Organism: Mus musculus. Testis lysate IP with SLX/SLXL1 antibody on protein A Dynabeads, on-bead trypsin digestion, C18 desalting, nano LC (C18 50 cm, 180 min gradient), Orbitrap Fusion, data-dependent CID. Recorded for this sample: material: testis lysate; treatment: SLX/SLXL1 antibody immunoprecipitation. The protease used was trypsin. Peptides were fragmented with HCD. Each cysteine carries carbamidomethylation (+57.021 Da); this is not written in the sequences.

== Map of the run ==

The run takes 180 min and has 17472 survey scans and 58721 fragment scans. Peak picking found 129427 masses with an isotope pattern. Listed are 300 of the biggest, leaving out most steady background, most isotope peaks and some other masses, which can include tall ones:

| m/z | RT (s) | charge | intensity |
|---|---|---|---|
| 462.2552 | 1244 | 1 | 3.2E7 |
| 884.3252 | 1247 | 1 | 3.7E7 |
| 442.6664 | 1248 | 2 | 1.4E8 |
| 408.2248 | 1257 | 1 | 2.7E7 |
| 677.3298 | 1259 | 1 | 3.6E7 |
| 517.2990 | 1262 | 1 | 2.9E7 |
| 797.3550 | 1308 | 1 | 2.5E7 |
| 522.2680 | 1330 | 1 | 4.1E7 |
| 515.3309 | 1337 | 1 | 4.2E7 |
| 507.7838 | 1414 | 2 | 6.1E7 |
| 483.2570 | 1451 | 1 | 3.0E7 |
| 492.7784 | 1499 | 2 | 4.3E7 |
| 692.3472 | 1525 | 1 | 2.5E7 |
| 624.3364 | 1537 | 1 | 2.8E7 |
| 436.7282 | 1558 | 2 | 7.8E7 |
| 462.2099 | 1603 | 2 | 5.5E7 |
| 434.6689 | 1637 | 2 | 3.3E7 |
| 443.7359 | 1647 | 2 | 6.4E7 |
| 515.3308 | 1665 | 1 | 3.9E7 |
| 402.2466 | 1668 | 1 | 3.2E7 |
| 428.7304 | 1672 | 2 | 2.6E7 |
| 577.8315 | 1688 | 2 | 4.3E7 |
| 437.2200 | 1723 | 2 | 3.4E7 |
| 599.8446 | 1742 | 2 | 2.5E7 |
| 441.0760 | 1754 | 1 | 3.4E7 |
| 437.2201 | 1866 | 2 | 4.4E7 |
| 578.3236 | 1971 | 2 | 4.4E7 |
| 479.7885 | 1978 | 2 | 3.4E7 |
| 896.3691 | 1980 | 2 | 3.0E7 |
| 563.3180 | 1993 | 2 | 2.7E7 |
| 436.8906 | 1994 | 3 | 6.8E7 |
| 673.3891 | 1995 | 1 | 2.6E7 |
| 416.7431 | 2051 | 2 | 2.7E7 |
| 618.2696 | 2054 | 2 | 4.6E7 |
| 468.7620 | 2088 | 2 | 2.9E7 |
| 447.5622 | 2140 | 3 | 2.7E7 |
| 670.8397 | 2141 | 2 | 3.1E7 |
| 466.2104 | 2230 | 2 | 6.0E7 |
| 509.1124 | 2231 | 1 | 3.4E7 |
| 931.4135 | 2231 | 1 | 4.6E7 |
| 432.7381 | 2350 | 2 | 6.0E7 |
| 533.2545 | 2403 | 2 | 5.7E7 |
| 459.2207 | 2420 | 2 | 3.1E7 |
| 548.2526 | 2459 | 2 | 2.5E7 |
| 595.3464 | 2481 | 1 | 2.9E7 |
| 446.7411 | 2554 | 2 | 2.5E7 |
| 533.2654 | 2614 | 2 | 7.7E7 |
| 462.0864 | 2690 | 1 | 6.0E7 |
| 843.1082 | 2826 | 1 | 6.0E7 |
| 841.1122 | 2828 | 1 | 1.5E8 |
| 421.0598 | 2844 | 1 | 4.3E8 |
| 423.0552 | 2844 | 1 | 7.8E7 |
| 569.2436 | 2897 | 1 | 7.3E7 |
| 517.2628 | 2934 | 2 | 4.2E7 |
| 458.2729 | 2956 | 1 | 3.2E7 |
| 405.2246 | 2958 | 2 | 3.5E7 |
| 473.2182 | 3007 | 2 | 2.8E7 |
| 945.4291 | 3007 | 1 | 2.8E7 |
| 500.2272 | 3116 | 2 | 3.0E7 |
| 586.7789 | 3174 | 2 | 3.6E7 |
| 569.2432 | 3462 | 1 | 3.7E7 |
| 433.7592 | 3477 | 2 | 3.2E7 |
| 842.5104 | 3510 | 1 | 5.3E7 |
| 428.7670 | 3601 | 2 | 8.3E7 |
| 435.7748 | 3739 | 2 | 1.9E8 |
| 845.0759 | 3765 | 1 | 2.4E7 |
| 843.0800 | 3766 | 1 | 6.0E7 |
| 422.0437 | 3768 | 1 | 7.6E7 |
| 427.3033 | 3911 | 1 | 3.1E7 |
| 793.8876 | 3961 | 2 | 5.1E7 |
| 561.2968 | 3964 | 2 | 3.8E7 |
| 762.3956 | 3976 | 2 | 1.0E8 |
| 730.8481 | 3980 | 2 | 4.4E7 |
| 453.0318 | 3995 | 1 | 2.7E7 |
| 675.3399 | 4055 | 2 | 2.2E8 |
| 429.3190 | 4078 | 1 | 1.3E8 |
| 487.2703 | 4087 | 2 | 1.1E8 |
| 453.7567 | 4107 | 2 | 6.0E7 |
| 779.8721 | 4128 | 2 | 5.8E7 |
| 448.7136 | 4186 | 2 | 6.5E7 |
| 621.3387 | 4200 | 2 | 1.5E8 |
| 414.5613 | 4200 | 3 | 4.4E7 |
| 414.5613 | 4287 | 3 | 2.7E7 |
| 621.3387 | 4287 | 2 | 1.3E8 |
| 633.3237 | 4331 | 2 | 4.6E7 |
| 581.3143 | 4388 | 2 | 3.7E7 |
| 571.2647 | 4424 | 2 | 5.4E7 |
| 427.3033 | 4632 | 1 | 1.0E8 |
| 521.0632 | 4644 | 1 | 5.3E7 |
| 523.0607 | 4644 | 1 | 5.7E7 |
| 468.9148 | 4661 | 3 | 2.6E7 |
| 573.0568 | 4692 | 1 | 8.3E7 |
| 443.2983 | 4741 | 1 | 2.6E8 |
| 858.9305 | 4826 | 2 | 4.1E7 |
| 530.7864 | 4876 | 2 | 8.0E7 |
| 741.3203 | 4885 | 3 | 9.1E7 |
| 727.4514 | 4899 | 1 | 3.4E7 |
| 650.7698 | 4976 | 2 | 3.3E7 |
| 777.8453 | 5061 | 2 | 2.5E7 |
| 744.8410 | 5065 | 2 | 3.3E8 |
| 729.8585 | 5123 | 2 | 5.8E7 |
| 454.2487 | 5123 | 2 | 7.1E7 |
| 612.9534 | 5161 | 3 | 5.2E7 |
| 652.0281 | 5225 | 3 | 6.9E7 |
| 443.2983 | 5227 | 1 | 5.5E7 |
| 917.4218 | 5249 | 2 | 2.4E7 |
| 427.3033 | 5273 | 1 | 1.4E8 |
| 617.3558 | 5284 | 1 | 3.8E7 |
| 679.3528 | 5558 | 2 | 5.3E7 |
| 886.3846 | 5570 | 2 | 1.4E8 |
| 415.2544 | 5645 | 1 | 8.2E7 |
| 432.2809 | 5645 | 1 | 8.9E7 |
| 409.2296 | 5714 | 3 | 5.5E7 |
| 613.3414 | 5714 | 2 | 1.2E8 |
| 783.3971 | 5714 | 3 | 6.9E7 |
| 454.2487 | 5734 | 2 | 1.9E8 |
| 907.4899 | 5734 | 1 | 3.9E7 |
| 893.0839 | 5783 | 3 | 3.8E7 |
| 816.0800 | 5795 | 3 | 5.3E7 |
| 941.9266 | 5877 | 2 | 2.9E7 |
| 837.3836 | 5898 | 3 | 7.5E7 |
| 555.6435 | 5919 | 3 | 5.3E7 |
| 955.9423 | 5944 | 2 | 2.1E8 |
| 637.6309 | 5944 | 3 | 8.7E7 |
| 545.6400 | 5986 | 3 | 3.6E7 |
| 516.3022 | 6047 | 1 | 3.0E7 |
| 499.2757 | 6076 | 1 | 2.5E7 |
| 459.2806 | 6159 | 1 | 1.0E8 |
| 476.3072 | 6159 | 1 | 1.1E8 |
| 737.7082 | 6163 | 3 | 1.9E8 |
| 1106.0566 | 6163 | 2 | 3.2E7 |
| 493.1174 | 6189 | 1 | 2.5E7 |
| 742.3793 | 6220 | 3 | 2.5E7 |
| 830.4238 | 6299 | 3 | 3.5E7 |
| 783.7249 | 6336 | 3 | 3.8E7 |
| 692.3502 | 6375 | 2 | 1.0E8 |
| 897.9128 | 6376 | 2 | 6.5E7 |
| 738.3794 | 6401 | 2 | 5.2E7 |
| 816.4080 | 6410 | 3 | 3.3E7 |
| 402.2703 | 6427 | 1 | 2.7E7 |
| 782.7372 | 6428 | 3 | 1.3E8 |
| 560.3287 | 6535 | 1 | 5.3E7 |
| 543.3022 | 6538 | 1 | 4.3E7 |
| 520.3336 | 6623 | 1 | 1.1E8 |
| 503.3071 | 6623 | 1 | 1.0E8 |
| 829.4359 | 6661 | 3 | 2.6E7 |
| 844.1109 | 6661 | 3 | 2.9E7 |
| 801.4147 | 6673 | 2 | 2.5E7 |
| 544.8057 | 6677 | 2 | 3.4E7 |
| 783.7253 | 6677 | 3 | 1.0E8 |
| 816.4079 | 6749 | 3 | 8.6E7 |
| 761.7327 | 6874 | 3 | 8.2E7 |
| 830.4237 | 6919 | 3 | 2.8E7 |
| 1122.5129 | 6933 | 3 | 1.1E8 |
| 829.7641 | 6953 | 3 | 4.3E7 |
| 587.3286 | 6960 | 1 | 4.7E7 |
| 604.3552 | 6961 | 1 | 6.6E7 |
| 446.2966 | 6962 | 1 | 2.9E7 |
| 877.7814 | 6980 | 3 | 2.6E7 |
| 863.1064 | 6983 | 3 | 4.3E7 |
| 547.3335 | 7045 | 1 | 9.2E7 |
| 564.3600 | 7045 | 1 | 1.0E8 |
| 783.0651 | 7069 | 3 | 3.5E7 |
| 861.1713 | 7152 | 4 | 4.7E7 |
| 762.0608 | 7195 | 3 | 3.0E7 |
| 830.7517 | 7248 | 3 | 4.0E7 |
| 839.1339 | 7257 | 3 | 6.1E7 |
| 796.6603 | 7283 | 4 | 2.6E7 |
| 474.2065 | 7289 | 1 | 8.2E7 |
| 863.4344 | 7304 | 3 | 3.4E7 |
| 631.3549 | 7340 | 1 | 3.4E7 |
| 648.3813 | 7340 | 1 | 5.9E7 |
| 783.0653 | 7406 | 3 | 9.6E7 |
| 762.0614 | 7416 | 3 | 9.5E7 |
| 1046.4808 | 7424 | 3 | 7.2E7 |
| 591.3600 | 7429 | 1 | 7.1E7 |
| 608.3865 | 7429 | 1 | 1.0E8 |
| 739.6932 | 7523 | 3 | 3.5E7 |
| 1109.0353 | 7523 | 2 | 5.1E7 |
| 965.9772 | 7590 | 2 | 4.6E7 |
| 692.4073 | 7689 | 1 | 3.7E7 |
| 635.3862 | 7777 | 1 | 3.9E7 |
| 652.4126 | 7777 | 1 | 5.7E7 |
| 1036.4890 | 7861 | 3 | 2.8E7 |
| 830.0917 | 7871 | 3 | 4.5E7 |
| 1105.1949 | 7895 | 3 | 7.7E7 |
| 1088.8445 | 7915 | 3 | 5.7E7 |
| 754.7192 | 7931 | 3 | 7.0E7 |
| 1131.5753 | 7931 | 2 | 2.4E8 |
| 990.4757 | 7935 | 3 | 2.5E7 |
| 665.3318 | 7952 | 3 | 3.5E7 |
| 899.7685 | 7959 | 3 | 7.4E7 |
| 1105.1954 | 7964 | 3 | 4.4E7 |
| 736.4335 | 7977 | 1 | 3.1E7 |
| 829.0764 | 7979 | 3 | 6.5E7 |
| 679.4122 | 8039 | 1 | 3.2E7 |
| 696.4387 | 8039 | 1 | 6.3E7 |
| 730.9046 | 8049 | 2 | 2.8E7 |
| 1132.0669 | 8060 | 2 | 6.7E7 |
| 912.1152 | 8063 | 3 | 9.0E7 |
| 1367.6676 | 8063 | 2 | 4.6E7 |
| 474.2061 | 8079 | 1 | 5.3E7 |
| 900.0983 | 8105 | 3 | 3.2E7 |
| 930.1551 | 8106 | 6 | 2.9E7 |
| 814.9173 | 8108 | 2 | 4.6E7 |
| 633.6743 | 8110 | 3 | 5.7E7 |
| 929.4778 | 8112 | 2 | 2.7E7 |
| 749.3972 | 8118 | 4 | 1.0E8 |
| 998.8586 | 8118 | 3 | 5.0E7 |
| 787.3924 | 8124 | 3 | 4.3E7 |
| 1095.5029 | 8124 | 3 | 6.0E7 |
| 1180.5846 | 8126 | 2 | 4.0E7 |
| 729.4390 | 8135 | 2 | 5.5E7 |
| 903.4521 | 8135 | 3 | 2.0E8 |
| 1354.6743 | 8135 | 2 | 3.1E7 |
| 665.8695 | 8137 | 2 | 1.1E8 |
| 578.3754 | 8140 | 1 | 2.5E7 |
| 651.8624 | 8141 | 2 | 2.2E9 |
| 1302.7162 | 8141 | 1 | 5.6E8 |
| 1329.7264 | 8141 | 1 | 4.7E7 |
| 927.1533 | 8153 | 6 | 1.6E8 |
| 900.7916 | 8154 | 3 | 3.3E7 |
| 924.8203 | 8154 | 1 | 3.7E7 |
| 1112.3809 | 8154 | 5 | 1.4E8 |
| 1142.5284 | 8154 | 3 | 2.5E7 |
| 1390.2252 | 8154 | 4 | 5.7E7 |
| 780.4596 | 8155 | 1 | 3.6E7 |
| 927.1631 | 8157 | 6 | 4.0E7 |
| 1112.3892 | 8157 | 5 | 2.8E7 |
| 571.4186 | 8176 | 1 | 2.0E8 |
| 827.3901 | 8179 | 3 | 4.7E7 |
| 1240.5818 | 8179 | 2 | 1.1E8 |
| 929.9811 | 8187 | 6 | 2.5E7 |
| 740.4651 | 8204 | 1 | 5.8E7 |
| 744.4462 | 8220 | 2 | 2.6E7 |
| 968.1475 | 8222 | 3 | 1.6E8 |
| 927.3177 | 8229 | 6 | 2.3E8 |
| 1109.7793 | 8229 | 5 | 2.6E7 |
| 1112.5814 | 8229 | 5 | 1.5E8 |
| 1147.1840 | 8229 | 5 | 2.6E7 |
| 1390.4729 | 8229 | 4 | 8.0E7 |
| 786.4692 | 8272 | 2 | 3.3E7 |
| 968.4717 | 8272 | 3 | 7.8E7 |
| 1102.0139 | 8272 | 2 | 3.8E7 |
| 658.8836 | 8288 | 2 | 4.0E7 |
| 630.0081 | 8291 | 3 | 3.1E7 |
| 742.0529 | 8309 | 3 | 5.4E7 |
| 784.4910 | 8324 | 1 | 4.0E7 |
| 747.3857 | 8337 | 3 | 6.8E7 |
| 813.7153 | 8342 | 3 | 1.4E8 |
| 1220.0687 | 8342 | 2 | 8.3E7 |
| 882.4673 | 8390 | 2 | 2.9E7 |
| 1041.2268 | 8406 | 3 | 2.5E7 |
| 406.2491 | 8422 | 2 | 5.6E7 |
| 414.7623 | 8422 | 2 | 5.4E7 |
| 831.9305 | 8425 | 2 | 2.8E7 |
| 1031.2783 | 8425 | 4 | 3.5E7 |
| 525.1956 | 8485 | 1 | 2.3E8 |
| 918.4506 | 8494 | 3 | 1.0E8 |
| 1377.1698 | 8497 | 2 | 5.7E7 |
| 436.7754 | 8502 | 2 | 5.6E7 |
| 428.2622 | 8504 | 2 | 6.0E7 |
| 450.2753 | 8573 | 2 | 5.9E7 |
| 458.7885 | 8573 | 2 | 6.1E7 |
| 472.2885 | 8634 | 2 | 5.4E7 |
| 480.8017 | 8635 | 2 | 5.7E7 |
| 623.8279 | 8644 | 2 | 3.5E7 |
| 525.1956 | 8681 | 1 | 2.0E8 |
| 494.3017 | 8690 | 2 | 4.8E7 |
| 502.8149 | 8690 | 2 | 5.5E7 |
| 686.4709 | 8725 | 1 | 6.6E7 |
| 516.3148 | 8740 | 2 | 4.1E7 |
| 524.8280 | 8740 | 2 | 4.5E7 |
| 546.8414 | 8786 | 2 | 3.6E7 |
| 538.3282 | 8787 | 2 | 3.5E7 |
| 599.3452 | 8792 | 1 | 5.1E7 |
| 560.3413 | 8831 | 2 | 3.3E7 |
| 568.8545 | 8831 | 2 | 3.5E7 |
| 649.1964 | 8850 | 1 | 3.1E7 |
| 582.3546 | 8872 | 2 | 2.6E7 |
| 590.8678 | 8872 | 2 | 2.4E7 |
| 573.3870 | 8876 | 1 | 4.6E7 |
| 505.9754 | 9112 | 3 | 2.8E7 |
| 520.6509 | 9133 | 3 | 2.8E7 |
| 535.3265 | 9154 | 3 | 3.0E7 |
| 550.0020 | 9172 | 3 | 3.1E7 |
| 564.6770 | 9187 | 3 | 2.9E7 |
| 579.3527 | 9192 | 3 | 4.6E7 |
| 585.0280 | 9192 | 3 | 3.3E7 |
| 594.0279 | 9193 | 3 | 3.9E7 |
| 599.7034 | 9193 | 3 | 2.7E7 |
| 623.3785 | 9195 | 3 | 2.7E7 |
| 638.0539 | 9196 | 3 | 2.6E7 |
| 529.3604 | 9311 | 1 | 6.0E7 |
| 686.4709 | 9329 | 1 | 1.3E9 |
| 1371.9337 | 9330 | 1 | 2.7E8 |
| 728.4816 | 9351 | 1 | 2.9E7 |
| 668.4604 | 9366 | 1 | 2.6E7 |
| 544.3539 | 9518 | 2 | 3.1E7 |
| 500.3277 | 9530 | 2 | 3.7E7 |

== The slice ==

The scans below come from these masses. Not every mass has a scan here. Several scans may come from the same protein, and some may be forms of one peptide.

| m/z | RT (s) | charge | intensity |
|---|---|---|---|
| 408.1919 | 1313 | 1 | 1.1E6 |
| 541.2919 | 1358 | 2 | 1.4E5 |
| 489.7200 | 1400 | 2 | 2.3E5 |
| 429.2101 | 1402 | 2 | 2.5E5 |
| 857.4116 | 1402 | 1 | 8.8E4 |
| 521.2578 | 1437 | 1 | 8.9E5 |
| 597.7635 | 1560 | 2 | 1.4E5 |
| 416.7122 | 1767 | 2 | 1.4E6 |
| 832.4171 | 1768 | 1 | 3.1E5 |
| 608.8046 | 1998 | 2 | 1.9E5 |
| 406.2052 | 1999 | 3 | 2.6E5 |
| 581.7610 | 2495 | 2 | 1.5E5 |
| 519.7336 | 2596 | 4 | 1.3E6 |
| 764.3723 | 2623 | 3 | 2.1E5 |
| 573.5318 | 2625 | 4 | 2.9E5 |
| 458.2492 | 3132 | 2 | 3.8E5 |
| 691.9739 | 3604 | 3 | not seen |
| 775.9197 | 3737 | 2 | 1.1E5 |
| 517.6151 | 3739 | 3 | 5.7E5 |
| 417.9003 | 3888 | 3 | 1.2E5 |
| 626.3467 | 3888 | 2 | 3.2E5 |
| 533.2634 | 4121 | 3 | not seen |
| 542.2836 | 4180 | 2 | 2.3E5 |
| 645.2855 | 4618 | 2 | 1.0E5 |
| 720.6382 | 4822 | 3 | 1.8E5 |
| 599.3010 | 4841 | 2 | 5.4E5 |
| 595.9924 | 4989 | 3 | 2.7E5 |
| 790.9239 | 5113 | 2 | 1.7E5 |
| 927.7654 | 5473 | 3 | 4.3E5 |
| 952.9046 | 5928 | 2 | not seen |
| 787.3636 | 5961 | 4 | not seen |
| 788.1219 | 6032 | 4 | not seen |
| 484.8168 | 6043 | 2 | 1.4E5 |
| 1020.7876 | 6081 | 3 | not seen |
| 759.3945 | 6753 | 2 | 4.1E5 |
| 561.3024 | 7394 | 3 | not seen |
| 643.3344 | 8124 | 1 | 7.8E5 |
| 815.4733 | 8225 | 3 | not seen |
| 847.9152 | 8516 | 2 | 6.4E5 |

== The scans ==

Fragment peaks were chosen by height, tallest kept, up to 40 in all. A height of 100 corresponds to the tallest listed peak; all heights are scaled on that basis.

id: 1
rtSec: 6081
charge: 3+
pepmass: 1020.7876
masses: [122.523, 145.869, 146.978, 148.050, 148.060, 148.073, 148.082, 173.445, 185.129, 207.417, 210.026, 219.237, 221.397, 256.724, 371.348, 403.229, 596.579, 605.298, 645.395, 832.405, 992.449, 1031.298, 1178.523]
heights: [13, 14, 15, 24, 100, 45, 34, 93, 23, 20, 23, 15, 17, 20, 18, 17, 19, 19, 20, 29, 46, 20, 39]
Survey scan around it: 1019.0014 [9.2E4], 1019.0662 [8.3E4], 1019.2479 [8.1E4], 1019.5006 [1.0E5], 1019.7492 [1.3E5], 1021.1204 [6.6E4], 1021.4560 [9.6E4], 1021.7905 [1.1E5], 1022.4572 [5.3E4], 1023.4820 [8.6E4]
Putative peptide: IAADLGSSSHPEEGATCAQWCNISDLDR, 60%
Marked peaks: y3 403.229, y5 605.298, y7 832.405, y8 992.449, y9 1178.523, b2 185.129

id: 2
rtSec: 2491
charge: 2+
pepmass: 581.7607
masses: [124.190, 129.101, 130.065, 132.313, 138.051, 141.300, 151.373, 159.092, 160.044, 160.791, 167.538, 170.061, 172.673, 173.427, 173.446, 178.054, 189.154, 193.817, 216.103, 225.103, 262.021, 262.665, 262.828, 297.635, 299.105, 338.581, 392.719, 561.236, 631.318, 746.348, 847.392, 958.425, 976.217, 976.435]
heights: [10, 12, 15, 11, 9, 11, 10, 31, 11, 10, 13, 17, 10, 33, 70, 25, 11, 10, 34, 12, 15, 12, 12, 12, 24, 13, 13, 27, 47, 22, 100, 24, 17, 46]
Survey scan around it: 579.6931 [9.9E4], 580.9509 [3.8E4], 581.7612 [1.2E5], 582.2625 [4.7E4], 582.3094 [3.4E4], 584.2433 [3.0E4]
Putative peptide: WETDGEQAAR, 90%
Marked peaks: y6 631.318, y7 746.348, y8 847.392, y9 976.435, y9-H2O 958.425, imm. W 159.092

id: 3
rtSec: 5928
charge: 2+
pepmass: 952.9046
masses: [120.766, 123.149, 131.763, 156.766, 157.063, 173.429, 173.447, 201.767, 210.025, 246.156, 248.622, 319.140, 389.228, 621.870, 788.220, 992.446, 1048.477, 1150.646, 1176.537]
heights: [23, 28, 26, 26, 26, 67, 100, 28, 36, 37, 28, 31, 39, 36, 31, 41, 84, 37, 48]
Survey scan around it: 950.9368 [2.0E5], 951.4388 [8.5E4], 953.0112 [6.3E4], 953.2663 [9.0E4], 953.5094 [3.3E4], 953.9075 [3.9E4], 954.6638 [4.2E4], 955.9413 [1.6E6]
Putative peptide: EYSSDFQGADMAEIDAR, 60%
Marked peaks: y2 246.156, y10 1048.477, y11 1176.537

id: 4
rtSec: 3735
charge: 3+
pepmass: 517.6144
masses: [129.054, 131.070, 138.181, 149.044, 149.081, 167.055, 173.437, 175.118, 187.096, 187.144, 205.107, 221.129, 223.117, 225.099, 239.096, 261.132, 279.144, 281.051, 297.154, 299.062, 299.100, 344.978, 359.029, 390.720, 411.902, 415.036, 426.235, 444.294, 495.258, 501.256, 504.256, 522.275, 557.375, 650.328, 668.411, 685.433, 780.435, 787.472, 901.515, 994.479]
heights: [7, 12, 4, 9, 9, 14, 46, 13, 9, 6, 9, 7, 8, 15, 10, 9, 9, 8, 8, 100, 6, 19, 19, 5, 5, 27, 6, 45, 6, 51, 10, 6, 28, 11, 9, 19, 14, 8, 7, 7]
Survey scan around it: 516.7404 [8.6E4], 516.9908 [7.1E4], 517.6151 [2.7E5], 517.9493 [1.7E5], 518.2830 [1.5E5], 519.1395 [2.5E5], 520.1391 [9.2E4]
Putative peptide: SHPSLQSEQIGIVR, 99%
Marked peaks: y1 175.118, y4 444.294, y5 557.375, y6 685.433, y8 901.515, b2 225.099, b5 522.275, b6 650.328, y6-NH3 668.411, b5-H2O 504.256, int. PSLQ 426.235

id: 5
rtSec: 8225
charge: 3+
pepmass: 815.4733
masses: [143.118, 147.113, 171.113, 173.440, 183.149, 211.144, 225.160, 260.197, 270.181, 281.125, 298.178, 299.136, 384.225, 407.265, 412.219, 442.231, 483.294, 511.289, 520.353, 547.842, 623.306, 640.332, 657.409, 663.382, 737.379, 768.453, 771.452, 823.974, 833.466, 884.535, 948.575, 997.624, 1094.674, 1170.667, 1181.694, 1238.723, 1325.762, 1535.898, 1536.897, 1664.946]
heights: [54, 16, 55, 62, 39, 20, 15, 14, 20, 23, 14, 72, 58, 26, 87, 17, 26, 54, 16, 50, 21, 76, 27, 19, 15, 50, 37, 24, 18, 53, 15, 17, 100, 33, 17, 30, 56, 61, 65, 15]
Putative peptide: GLVPSNLVEPISGSPILNHLFLK, 99%
Marked peaks: y1 147.113, y2 260.197, y3 407.265, y4 520.353, y5 657.409, y6 771.452, y7 884.535, y8 997.624, y9 1094.674, y9++ 547.842, y11 1238.723, y12 1325.762, y12++ 663.382, y14 1535.898, y14++ 768.453, y15 1664.946, b2 171.113, b3 270.181, y15-H2O++ 823.974, a2 143.118, int. PI-CO 183.149, int. PI 211.144, int. PSN-H2O 281.125, int. PIS 298.178, int. PSN 299.136, int. PSNL 412.219, int. PISGS 442.231, int. PSNLV 511.289, int. PSNLVE 640.332, y14 M+1 1536.897

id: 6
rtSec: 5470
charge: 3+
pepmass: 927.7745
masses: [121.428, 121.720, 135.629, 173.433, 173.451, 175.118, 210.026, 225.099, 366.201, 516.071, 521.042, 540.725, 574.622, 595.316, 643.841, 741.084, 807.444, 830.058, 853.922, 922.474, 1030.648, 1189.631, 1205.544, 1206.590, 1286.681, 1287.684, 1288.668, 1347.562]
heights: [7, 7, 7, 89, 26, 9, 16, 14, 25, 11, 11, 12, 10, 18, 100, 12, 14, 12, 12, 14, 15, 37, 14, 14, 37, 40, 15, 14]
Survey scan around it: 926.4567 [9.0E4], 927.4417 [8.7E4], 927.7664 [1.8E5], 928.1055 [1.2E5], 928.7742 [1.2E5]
Putative peptide: ESSENKPCEASTSSPPGLDYQELVR selected as M+1, 55%
Marked peaks: y1 175.118, y6 807.444, y7 922.474, y10 1189.631, y10++ 595.316, y11 1286.681, y11++ 643.841, y11 M+1 1287.684

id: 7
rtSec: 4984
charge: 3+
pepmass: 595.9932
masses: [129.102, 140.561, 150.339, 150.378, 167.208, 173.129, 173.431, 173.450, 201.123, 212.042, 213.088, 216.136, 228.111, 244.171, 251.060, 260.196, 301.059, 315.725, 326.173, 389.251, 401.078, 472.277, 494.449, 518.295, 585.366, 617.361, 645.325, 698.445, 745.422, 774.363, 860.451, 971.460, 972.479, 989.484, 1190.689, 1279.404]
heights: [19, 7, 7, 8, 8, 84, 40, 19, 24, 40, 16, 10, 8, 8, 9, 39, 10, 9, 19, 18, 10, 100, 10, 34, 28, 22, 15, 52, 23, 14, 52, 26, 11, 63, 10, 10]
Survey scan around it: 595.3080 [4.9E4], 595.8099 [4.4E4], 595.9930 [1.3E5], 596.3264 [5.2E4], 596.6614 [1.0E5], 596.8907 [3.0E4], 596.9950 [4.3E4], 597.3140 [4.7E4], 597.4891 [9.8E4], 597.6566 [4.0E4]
Putative peptide: SKSENVENTVIIPDIK, 90%
Marked peaks: y2 260.196, y4 472.277, y5 585.366, y6 698.445, b2 216.136, b6 645.325, b7 774.363, y1-H2O 129.102, b9-H2O 971.460, int. IPD 326.173
Likely also present: SLEDQVETLR/2 at m/z 595.31, with b2 201.123, y3 389.251, y4 518.295, y5 617.361, y6 745.422, y7 860.451

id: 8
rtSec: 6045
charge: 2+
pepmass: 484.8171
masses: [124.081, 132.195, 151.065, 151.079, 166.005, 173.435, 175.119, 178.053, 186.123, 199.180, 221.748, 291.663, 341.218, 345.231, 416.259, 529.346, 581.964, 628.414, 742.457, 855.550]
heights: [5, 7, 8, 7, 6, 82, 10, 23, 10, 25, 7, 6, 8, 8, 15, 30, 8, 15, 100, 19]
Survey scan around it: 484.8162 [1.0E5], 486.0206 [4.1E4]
Putative peptide: IINVLAAVR, 99%
Marked peaks: y1 175.119, y4 416.259, y5 529.346, y6 628.414, y7 742.457, y8 855.550, b3 341.218, a2 199.180

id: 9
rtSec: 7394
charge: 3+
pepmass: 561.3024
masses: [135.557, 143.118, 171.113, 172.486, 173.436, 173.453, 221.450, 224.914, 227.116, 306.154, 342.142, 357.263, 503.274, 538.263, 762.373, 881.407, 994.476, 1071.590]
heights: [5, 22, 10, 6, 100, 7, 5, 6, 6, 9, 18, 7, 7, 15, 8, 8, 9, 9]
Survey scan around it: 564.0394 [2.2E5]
Putative peptide: GLVPAHLLDDLPVHGE, 90%
Marked peaks: y3 342.142, y5 538.263, y8 881.407, y9 994.476, b2 171.113, a2 143.118, int. PAH 306.154

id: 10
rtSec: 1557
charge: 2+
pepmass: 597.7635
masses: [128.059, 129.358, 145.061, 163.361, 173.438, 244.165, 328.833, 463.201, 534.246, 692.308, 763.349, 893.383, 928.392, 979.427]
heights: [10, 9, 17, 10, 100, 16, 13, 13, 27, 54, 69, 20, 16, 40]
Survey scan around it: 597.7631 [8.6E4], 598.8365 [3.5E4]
Putative peptide: SGASEASAAQCR, 99%
Marked peaks: y3 463.201, y4 534.246, y6 692.308, y7 763.349, y9 979.427, b2 145.061

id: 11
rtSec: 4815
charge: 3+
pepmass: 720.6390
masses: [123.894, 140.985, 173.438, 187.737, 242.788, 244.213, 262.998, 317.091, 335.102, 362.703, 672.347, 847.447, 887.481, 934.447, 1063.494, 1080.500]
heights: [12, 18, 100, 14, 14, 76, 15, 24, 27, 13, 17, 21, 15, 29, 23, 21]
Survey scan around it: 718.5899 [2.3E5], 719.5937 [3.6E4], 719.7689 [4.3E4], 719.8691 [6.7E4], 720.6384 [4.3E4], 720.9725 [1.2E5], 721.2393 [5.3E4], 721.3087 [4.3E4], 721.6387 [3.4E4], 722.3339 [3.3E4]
Putative peptide: CSSVSSCSELEDFSHSVSR, 60%
Marked peaks: y6 672.347, y8 934.447, y9 1063.494, b3 335.102, b3-H2O 317.091

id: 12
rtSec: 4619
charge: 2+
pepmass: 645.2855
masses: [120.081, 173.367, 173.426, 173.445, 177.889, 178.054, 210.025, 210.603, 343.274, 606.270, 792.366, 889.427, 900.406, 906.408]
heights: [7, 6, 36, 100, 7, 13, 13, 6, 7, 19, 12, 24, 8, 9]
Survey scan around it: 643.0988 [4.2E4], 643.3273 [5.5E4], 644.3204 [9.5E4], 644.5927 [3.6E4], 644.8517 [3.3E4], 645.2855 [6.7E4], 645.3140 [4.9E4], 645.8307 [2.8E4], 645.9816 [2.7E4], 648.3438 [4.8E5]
Putative peptide: [Gln->pyro-Glu]-QAMSPSVAECAR, 90%
Marked peaks: y5 606.270, y7 792.366, y8 889.427

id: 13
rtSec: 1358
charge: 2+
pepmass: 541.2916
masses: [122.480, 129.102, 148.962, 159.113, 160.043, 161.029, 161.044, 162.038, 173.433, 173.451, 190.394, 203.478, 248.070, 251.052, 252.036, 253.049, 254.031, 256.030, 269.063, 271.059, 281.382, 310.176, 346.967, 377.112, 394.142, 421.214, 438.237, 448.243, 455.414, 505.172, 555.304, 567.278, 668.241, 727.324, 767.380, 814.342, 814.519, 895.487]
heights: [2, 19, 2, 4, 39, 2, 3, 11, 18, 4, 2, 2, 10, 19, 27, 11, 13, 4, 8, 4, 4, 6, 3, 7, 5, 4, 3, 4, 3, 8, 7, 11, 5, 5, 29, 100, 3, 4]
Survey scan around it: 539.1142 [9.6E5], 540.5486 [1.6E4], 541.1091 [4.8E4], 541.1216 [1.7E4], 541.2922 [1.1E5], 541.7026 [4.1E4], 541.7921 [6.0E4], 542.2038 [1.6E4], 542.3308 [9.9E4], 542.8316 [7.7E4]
Putative peptide: SVKPDGHVSR, 90%
Marked peaks: y5 555.304, y7 767.380, y8 895.487, y8++ 448.243, b6-NH3 567.278, a2 159.113

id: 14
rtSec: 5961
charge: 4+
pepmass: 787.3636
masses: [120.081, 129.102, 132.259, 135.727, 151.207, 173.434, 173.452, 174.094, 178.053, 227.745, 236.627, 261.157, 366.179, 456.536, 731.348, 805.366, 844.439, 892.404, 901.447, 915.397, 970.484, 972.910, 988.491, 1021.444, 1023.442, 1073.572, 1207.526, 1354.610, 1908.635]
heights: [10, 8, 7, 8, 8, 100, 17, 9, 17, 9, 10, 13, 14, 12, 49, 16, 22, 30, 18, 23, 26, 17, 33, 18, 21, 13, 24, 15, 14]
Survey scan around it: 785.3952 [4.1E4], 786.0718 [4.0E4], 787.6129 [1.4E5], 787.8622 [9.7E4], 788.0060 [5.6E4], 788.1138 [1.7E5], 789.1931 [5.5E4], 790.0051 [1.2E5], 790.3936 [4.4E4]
Putative peptide: TSSRPAMIGSLTDGSTETFWESGDEDKNK, 90%
Marked peaks: y2 261.157, y7 805.366, y8 892.404, y9 1021.444, y10 1207.526, y16++ 915.397, y17++ 972.910, y18++ 1023.442, b7 731.348, b7++ 366.179, b8 844.439, b10 988.491, y1-H2O 129.102, b10-H2O 970.484, imm. F 120.081

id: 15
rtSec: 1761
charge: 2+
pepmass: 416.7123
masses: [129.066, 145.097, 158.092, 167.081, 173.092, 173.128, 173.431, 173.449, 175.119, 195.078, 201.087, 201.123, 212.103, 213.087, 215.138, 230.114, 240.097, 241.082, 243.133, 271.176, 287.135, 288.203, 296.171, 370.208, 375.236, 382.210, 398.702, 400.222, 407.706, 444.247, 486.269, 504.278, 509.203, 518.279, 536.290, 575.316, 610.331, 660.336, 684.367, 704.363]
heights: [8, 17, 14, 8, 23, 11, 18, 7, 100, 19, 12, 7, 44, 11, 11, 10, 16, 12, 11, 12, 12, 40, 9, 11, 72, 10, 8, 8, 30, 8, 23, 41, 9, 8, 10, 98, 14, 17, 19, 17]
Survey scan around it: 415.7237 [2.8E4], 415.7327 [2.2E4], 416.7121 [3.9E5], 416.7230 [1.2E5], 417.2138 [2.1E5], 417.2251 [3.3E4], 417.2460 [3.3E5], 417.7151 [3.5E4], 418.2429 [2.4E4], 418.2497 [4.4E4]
Putative peptide: QEAESLR, 99%
Marked peaks: y1 175.119, y2 288.203, y3 375.236, y4 504.278, y5 575.316, y6 704.363, y1-NH3 158.092, y2-NH3 271.176, y4-H2O 486.269, b2-H2O 240.097, b2-NH3 241.082, a2 230.114, precursor-H2O++ 407.706, int. EA-CO 173.092, int. SL-CO 173.128, int. EA 201.087, int. SL 201.123

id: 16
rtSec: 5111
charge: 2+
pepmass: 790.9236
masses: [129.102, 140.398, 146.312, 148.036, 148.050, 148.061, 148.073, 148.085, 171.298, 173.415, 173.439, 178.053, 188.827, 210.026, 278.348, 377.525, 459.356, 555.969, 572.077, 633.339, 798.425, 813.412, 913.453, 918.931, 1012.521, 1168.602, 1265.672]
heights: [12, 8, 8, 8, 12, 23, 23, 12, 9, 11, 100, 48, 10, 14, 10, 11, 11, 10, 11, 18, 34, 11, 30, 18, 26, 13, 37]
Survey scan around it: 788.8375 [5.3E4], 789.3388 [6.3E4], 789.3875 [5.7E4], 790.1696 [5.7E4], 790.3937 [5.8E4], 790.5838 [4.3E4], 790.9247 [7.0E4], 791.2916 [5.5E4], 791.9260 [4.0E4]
Putative peptide: TTLPGVVDGANNPGIR, 90%
Marked peaks: y8 798.425, y9 913.453, y10 1012.521, y12 1168.602, y13 1265.672, y13++ 633.339

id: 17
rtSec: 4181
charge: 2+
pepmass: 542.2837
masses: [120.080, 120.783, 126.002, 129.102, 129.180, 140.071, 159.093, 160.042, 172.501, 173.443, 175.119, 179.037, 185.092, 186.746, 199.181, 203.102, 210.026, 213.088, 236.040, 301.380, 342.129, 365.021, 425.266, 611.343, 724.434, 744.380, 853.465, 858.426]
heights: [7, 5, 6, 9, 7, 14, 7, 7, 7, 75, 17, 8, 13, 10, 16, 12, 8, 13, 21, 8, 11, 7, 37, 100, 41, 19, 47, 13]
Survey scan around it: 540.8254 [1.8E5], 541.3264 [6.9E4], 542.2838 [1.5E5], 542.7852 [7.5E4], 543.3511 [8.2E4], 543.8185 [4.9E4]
Putative peptide: ETEIWHLR, 99%
Marked peaks: y1 175.119, y3 425.266, y4 611.343, y5 724.434, y6 853.465, b2-H2O 213.088, b3-H2O 342.129, a2 203.102, imm. W 159.093

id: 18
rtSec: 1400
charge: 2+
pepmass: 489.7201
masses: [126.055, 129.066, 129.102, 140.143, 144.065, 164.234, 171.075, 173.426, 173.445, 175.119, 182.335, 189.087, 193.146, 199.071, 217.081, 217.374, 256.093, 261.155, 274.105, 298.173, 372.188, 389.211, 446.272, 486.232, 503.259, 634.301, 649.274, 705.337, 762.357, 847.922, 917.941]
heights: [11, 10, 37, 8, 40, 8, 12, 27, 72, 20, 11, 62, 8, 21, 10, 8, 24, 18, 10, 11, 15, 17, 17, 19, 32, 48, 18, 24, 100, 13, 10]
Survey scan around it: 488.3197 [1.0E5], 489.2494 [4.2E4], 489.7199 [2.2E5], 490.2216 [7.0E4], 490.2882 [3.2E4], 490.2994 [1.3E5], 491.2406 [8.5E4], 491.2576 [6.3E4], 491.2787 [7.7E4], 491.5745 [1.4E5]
Putative peptide: DTGAMNQGGK, 99%
Marked peaks: y3 261.155, y4 389.211, y5 503.259, y6 634.301, y7 705.337, y8 762.357, b2 217.081, b3 274.105, y1-H2O 129.102, y4-NH3 372.188, y5-NH3 486.232, b2-H2O 199.071, b3-H2O 256.093, a2 189.087, int. GA 129.066

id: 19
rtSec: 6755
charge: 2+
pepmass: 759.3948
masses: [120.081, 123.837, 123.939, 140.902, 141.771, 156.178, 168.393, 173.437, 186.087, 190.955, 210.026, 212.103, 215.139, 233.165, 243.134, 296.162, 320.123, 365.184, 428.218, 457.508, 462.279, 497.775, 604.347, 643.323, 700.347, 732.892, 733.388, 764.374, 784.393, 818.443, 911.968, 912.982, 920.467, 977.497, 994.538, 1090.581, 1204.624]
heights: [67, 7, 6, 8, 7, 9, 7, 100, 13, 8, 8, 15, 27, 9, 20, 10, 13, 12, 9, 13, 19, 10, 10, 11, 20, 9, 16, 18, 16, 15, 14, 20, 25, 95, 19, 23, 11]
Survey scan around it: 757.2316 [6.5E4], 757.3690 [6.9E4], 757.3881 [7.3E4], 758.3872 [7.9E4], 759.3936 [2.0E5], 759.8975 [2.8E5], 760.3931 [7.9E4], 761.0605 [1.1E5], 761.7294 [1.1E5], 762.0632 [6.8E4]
Putative peptide: ELANLGGVCAAALMK, 99%
Marked peaks: y4 462.279, y6 604.347, y7 764.374, y9 920.467, y10 977.497, y11 1090.581, y12 1204.624, b2 243.134, b4 428.218, b3-H2O 296.162, a2 215.139

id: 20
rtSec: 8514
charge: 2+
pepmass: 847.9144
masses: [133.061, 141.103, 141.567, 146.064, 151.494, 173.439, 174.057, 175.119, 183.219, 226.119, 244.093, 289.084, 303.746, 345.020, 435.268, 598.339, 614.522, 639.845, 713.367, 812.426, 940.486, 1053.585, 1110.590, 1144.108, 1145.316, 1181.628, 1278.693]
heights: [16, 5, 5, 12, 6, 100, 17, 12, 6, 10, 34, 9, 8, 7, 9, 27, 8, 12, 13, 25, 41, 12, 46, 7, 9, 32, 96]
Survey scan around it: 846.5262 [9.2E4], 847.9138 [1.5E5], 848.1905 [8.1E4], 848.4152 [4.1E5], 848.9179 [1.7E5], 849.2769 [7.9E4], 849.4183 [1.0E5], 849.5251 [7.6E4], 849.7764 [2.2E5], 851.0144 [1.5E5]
Putative peptide: [Acetyl]-MDQPAGLQVDYIFR, 99%
Marked peaks: y1 175.119, y3 435.268, y4 598.339, y5 713.367, y6 812.426, y7 940.486, y8 1053.585, y9 1110.590, y10 1181.628, y11 1278.693, y11++ 639.845, b1 174.057, b2 289.084, a1 146.064, int. QP 226.119, int. DQ 244.093

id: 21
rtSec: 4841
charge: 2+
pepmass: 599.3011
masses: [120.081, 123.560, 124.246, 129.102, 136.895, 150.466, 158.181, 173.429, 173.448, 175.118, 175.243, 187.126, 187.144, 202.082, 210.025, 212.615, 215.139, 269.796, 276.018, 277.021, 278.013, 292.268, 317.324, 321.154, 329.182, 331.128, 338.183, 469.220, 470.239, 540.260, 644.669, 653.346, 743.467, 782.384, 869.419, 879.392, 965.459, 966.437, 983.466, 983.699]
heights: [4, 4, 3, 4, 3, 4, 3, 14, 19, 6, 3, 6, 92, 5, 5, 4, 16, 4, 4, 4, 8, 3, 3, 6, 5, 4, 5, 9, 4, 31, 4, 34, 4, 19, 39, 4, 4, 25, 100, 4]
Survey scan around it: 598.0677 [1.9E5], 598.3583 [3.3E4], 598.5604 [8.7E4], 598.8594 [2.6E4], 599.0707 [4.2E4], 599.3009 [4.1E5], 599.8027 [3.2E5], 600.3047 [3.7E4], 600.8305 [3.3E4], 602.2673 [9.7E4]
Putative peptide: TLNSELAMYR, 99%
Marked peaks: y1 175.118, y2 338.183, y3 469.220, y4 540.260, y5 653.346, y6 782.384, y7 869.419, y8 983.466, b2 215.139, b3 329.182, y2-NH3 321.154, y8-H2O 965.459, y8-NH3 966.437, a2 187.144, int. NS 202.082, int. NSE 331.128

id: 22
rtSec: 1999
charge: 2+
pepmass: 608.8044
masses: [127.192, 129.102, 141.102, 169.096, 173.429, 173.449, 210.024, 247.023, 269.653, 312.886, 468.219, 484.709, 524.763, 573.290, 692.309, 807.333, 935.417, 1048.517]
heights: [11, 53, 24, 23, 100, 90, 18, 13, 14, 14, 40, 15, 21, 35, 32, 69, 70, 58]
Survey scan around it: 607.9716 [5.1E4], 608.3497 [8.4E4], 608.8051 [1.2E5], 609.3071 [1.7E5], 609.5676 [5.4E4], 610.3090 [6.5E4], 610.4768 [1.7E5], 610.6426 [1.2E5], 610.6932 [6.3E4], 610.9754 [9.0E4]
Putative peptide: APLKDEQEMR, 99%
Marked peaks: y5 692.309, y6 807.333, y7 935.417, y7++ 468.219, y8 1048.517, y8++ 524.763, y9++ 573.290, b2 169.096, a2 141.102

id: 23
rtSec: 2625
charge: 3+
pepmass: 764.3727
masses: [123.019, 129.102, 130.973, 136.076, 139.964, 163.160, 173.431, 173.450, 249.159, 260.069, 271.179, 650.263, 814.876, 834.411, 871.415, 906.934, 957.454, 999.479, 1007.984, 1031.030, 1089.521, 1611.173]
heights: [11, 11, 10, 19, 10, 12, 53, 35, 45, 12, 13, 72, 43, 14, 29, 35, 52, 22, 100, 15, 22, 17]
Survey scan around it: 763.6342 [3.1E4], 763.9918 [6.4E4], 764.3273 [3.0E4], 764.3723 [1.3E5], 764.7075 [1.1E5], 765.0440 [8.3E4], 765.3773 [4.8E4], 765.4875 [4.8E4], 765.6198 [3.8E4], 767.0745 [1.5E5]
Putative peptide: IYTTALSDRDQAGSSTGHPASR, 90%
Marked peaks: y16++ 814.876, y17++ 871.415, y18++ 906.934, y19++ 957.454, y20++ 1007.984, y21++ 1089.521, b16++ 834.411, y20-NH3++ 999.479, a2 249.159, imm. Y 136.076

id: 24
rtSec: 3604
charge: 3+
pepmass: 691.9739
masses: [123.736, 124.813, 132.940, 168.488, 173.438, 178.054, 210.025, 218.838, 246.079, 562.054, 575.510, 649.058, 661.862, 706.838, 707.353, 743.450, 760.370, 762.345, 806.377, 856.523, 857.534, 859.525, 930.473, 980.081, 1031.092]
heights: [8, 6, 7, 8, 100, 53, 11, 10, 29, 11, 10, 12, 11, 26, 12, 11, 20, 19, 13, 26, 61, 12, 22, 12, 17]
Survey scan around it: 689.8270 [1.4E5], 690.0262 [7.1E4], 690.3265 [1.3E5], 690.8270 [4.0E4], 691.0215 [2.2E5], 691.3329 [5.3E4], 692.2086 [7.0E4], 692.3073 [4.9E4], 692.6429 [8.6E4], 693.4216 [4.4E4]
Putative peptide: GASCSAQGFDYGLGNNKGDR, 60%
Marked peaks: y7 760.370, y9 930.473, y13++ 706.838, y15++ 806.377, y14-NH3++ 762.345

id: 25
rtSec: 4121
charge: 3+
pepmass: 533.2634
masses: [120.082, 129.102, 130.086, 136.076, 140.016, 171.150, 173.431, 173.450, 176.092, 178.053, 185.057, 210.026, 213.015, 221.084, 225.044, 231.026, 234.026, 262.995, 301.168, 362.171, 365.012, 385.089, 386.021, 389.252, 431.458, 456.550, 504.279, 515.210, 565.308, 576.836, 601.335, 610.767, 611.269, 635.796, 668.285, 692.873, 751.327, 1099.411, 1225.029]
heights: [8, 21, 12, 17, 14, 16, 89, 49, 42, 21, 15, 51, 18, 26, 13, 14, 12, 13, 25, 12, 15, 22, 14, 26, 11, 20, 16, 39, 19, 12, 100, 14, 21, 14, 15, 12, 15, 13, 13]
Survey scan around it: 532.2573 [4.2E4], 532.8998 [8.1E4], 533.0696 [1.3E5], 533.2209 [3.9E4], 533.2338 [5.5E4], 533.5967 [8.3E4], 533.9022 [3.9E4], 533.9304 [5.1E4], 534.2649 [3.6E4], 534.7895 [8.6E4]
Putative peptide: SKSDSYTLDPDTLR, 90%
Marked peaks: y3 389.252, y4 504.279, y5 601.335, y5++ 301.168, b6 668.285, b7-H2O 751.327, imm. Y 136.076

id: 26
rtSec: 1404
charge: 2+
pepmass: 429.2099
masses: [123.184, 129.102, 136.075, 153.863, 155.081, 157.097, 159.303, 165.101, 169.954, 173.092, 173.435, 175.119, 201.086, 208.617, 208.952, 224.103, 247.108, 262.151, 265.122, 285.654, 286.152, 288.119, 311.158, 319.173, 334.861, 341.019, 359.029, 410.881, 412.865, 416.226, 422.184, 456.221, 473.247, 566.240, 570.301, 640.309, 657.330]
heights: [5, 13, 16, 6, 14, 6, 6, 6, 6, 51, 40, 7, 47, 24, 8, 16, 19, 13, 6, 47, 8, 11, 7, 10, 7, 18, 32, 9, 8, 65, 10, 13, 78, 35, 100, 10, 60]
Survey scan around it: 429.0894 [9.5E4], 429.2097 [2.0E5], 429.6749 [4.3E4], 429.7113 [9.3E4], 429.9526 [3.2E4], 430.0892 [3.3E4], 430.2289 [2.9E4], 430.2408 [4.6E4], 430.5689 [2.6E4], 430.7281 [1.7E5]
Putative peptide: AESPGPGSR, 99%
Marked peaks: y1 175.119, y2 262.151, y3 319.173, y4 416.226, y4++ 208.617, y5 473.247, y6 570.301, y6++ 285.654, y7 657.330, b2 201.086, b3 288.119, y5-NH3 456.221, y7-NH3 640.309, a2 173.092, int. PG 155.081

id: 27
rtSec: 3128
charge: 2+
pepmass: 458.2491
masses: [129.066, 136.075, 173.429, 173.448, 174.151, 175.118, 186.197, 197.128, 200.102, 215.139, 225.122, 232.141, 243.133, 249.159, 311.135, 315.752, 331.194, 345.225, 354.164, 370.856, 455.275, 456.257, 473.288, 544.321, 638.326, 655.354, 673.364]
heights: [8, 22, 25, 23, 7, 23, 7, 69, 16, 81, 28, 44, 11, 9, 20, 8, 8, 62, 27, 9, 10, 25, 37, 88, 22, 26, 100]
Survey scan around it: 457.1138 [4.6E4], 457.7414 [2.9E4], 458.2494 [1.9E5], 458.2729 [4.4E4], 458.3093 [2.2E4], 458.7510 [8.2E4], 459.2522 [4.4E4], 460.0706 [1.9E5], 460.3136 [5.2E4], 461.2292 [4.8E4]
Putative peptide: ELEAQLGR, 99%
Marked peaks: y1 175.118, y2 232.141, y3 345.225, y4 473.288, y5 544.321, y6 673.364, b2 243.133, y4-H2O 455.275, y4-NH3 456.257, y6-H2O 655.354, b2-H2O 225.122, b3-H2O 354.164, a2 215.139, int. AQ 200.102

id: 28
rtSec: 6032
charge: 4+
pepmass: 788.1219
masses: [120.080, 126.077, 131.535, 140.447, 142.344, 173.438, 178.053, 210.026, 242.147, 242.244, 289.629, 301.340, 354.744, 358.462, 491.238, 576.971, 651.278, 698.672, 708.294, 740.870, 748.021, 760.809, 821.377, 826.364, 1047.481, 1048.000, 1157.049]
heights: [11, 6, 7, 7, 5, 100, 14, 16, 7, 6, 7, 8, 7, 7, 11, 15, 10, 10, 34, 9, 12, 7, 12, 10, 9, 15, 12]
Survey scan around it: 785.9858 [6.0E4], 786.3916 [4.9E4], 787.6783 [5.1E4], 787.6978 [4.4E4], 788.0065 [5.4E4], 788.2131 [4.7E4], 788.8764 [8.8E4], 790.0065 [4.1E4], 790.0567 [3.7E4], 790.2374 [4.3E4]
Putative peptide: QLEGTECPLHVVHPPTGEEFALGCGVCR, 60%
Marked peaks: y4 491.238, y5 651.278, y6 708.294, y7 821.377, b2 242.147, b19-NH3++ 1047.481, imm. F 120.080

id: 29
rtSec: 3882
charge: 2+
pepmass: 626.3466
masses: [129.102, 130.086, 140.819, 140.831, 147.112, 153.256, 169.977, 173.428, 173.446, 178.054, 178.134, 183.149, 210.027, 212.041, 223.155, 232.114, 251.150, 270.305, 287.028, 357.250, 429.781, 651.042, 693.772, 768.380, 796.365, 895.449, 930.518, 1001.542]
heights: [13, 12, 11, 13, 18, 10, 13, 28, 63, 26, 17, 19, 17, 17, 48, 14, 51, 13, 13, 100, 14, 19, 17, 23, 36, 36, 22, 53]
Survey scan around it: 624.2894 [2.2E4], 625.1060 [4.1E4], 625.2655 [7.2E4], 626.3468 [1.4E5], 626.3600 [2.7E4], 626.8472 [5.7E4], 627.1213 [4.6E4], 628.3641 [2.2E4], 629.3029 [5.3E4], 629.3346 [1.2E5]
Putative peptide: HLASSGGWVPIK, 90%
Marked peaks: y1 147.112, y3 357.250, y9 930.518, y10 1001.542, b2 251.150, b8 796.365, b9 895.449, y1-H2O 129.102, y1-NH3 130.086, a2 223.155, a8 768.380

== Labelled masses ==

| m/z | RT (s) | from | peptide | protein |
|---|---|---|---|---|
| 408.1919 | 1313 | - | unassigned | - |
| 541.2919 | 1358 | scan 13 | SVKPDGHVSR | Mycbp2 |
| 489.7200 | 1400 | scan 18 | DTGAMNQGGK | Mycbp2 |
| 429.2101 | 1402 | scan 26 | AESPGPGSR | Mycbp2 |
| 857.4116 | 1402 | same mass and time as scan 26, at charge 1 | AESPGPGSR | Mycbp2 |
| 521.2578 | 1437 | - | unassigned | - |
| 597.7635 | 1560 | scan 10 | SGASEASAAQCR | Rimbp3 |
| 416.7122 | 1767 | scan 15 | QEAESLR | Ccdc61 |
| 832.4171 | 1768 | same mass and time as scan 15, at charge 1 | QEAESLR | Ccdc61 |
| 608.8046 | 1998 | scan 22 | APLKDEQEMR | Mycbp2 |
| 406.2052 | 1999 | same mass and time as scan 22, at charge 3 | APLKDEQEMR | Mycbp2 |
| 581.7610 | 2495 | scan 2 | WETDGEQAAR | Rimbp3 |
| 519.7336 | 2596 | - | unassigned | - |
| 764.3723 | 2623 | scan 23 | IYTTALSDRDQAGSSTGHPASR | Mycbp2 |
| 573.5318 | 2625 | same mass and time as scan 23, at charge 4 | IYTTALSDRDQAGSSTGHPASR | Mycbp2 |
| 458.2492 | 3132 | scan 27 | ELEAQLGR | Ccdc61 |
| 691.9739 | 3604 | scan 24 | GASCSAQGFDYGLGNNKGDR (uncertain) | a variant or close relative of Mycbp2, if the peptide is right |
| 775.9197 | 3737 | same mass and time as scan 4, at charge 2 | SHPSLQSEQIGIVR | Mycbp2 |
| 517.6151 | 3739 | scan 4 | SHPSLQSEQIGIVR | Mycbp2 |
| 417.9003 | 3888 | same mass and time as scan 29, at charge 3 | HLASSGGWVPIK | Ccdc61 |
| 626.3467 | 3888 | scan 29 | HLASSGGWVPIK | Ccdc61 |
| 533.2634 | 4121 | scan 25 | SKSDSYTLDPDTLR | Mycbp2 |
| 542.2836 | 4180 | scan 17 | ETEIWHLR | Ccdc61 |
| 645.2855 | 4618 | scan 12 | [Gln->pyro-Glu]-QAMSPSVAECAR | Mycbp2 |
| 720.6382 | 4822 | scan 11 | CSSVSSCSELEDFSHSVSR (uncertain) | Ccdc61, if the peptide is right |
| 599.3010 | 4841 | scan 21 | TLNSELAMYR | Ccdc61 |
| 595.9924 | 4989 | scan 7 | SKSENVENTVIIPDIK | Mycbp2 |
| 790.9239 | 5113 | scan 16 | TTLPGVVDGANNPGIR | Smpdl3b |
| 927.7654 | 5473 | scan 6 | ESSENKPCEASTSSPPGLDYQELVR selected as M+1 (uncertain) | Rimbp3, if the peptide is right |
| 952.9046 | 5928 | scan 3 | EYSSDFQGADMAEIDAR (uncertain) | Ccdc61, if the peptide is right |
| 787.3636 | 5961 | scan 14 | TSSRPAMIGSLTDGSTETFWESGDEDKNK | Mycbp2 |
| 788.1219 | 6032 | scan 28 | QLEGTECPLHVVHPPTGEEFALGCGVCR (uncertain) | Mycbp2, if the peptide is right |
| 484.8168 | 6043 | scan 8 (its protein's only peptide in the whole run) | IINVLAAVR | Meiob (rests on one peptide) |
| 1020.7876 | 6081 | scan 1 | IAADLGSSSHPEEGATCAQWCNISDLDR (uncertain) | Rimbp3, if the peptide is right |
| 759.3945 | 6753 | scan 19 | ELANLGGVCAAALMK | Mycbp2 |
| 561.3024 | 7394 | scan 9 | GLVPAHLLDDLPVHGE | Rimbp3 |
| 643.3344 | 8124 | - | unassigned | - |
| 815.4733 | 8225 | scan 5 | GLVPSNLVEPISGSPILNHLFLK | Rimbp3 |
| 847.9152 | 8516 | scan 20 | [Acetyl]-MDQPAGLQVDYIFR | Ccdc61 |

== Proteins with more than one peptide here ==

- Scans 2, 5, 9 and 10: 4 peptides of RIMS-binding protein 3 (Rimbp3, Q3V0F0). These scans cover residues 155-166, 178-187, 877-899 and 1591-1606 of its 1606 residues. Scans 1 and 6 may belong here too.
- Scans 4, 7, 12, 13, 14, 18, 19, 22, 23, 25 and 26: 11 peptides of E3 ubiquitin-protein ligase MYCBP2 (Mycbp2, Q7TPH6). These scans cover residues 80-101, 125-140, 716-725, 2158-2172, 2478-2491, 2813-2822, 2882-2890, 2941-2954, 3046-3055, 3093-3104 and 3821-3849 of its 4749 residues. Scans 24 and 28 may belong here too.
- Scans 15, 17, 20, 21, 27 and 29: 6 peptides of Centrosomal protein CCDC61 (Ccdc61, Q3UJV1). These scans cover residues 1-14, 173-180, 192-199, 212-218, 269-278 and 468-479 of its 511 residues. Scans 3 and 11 may belong here too.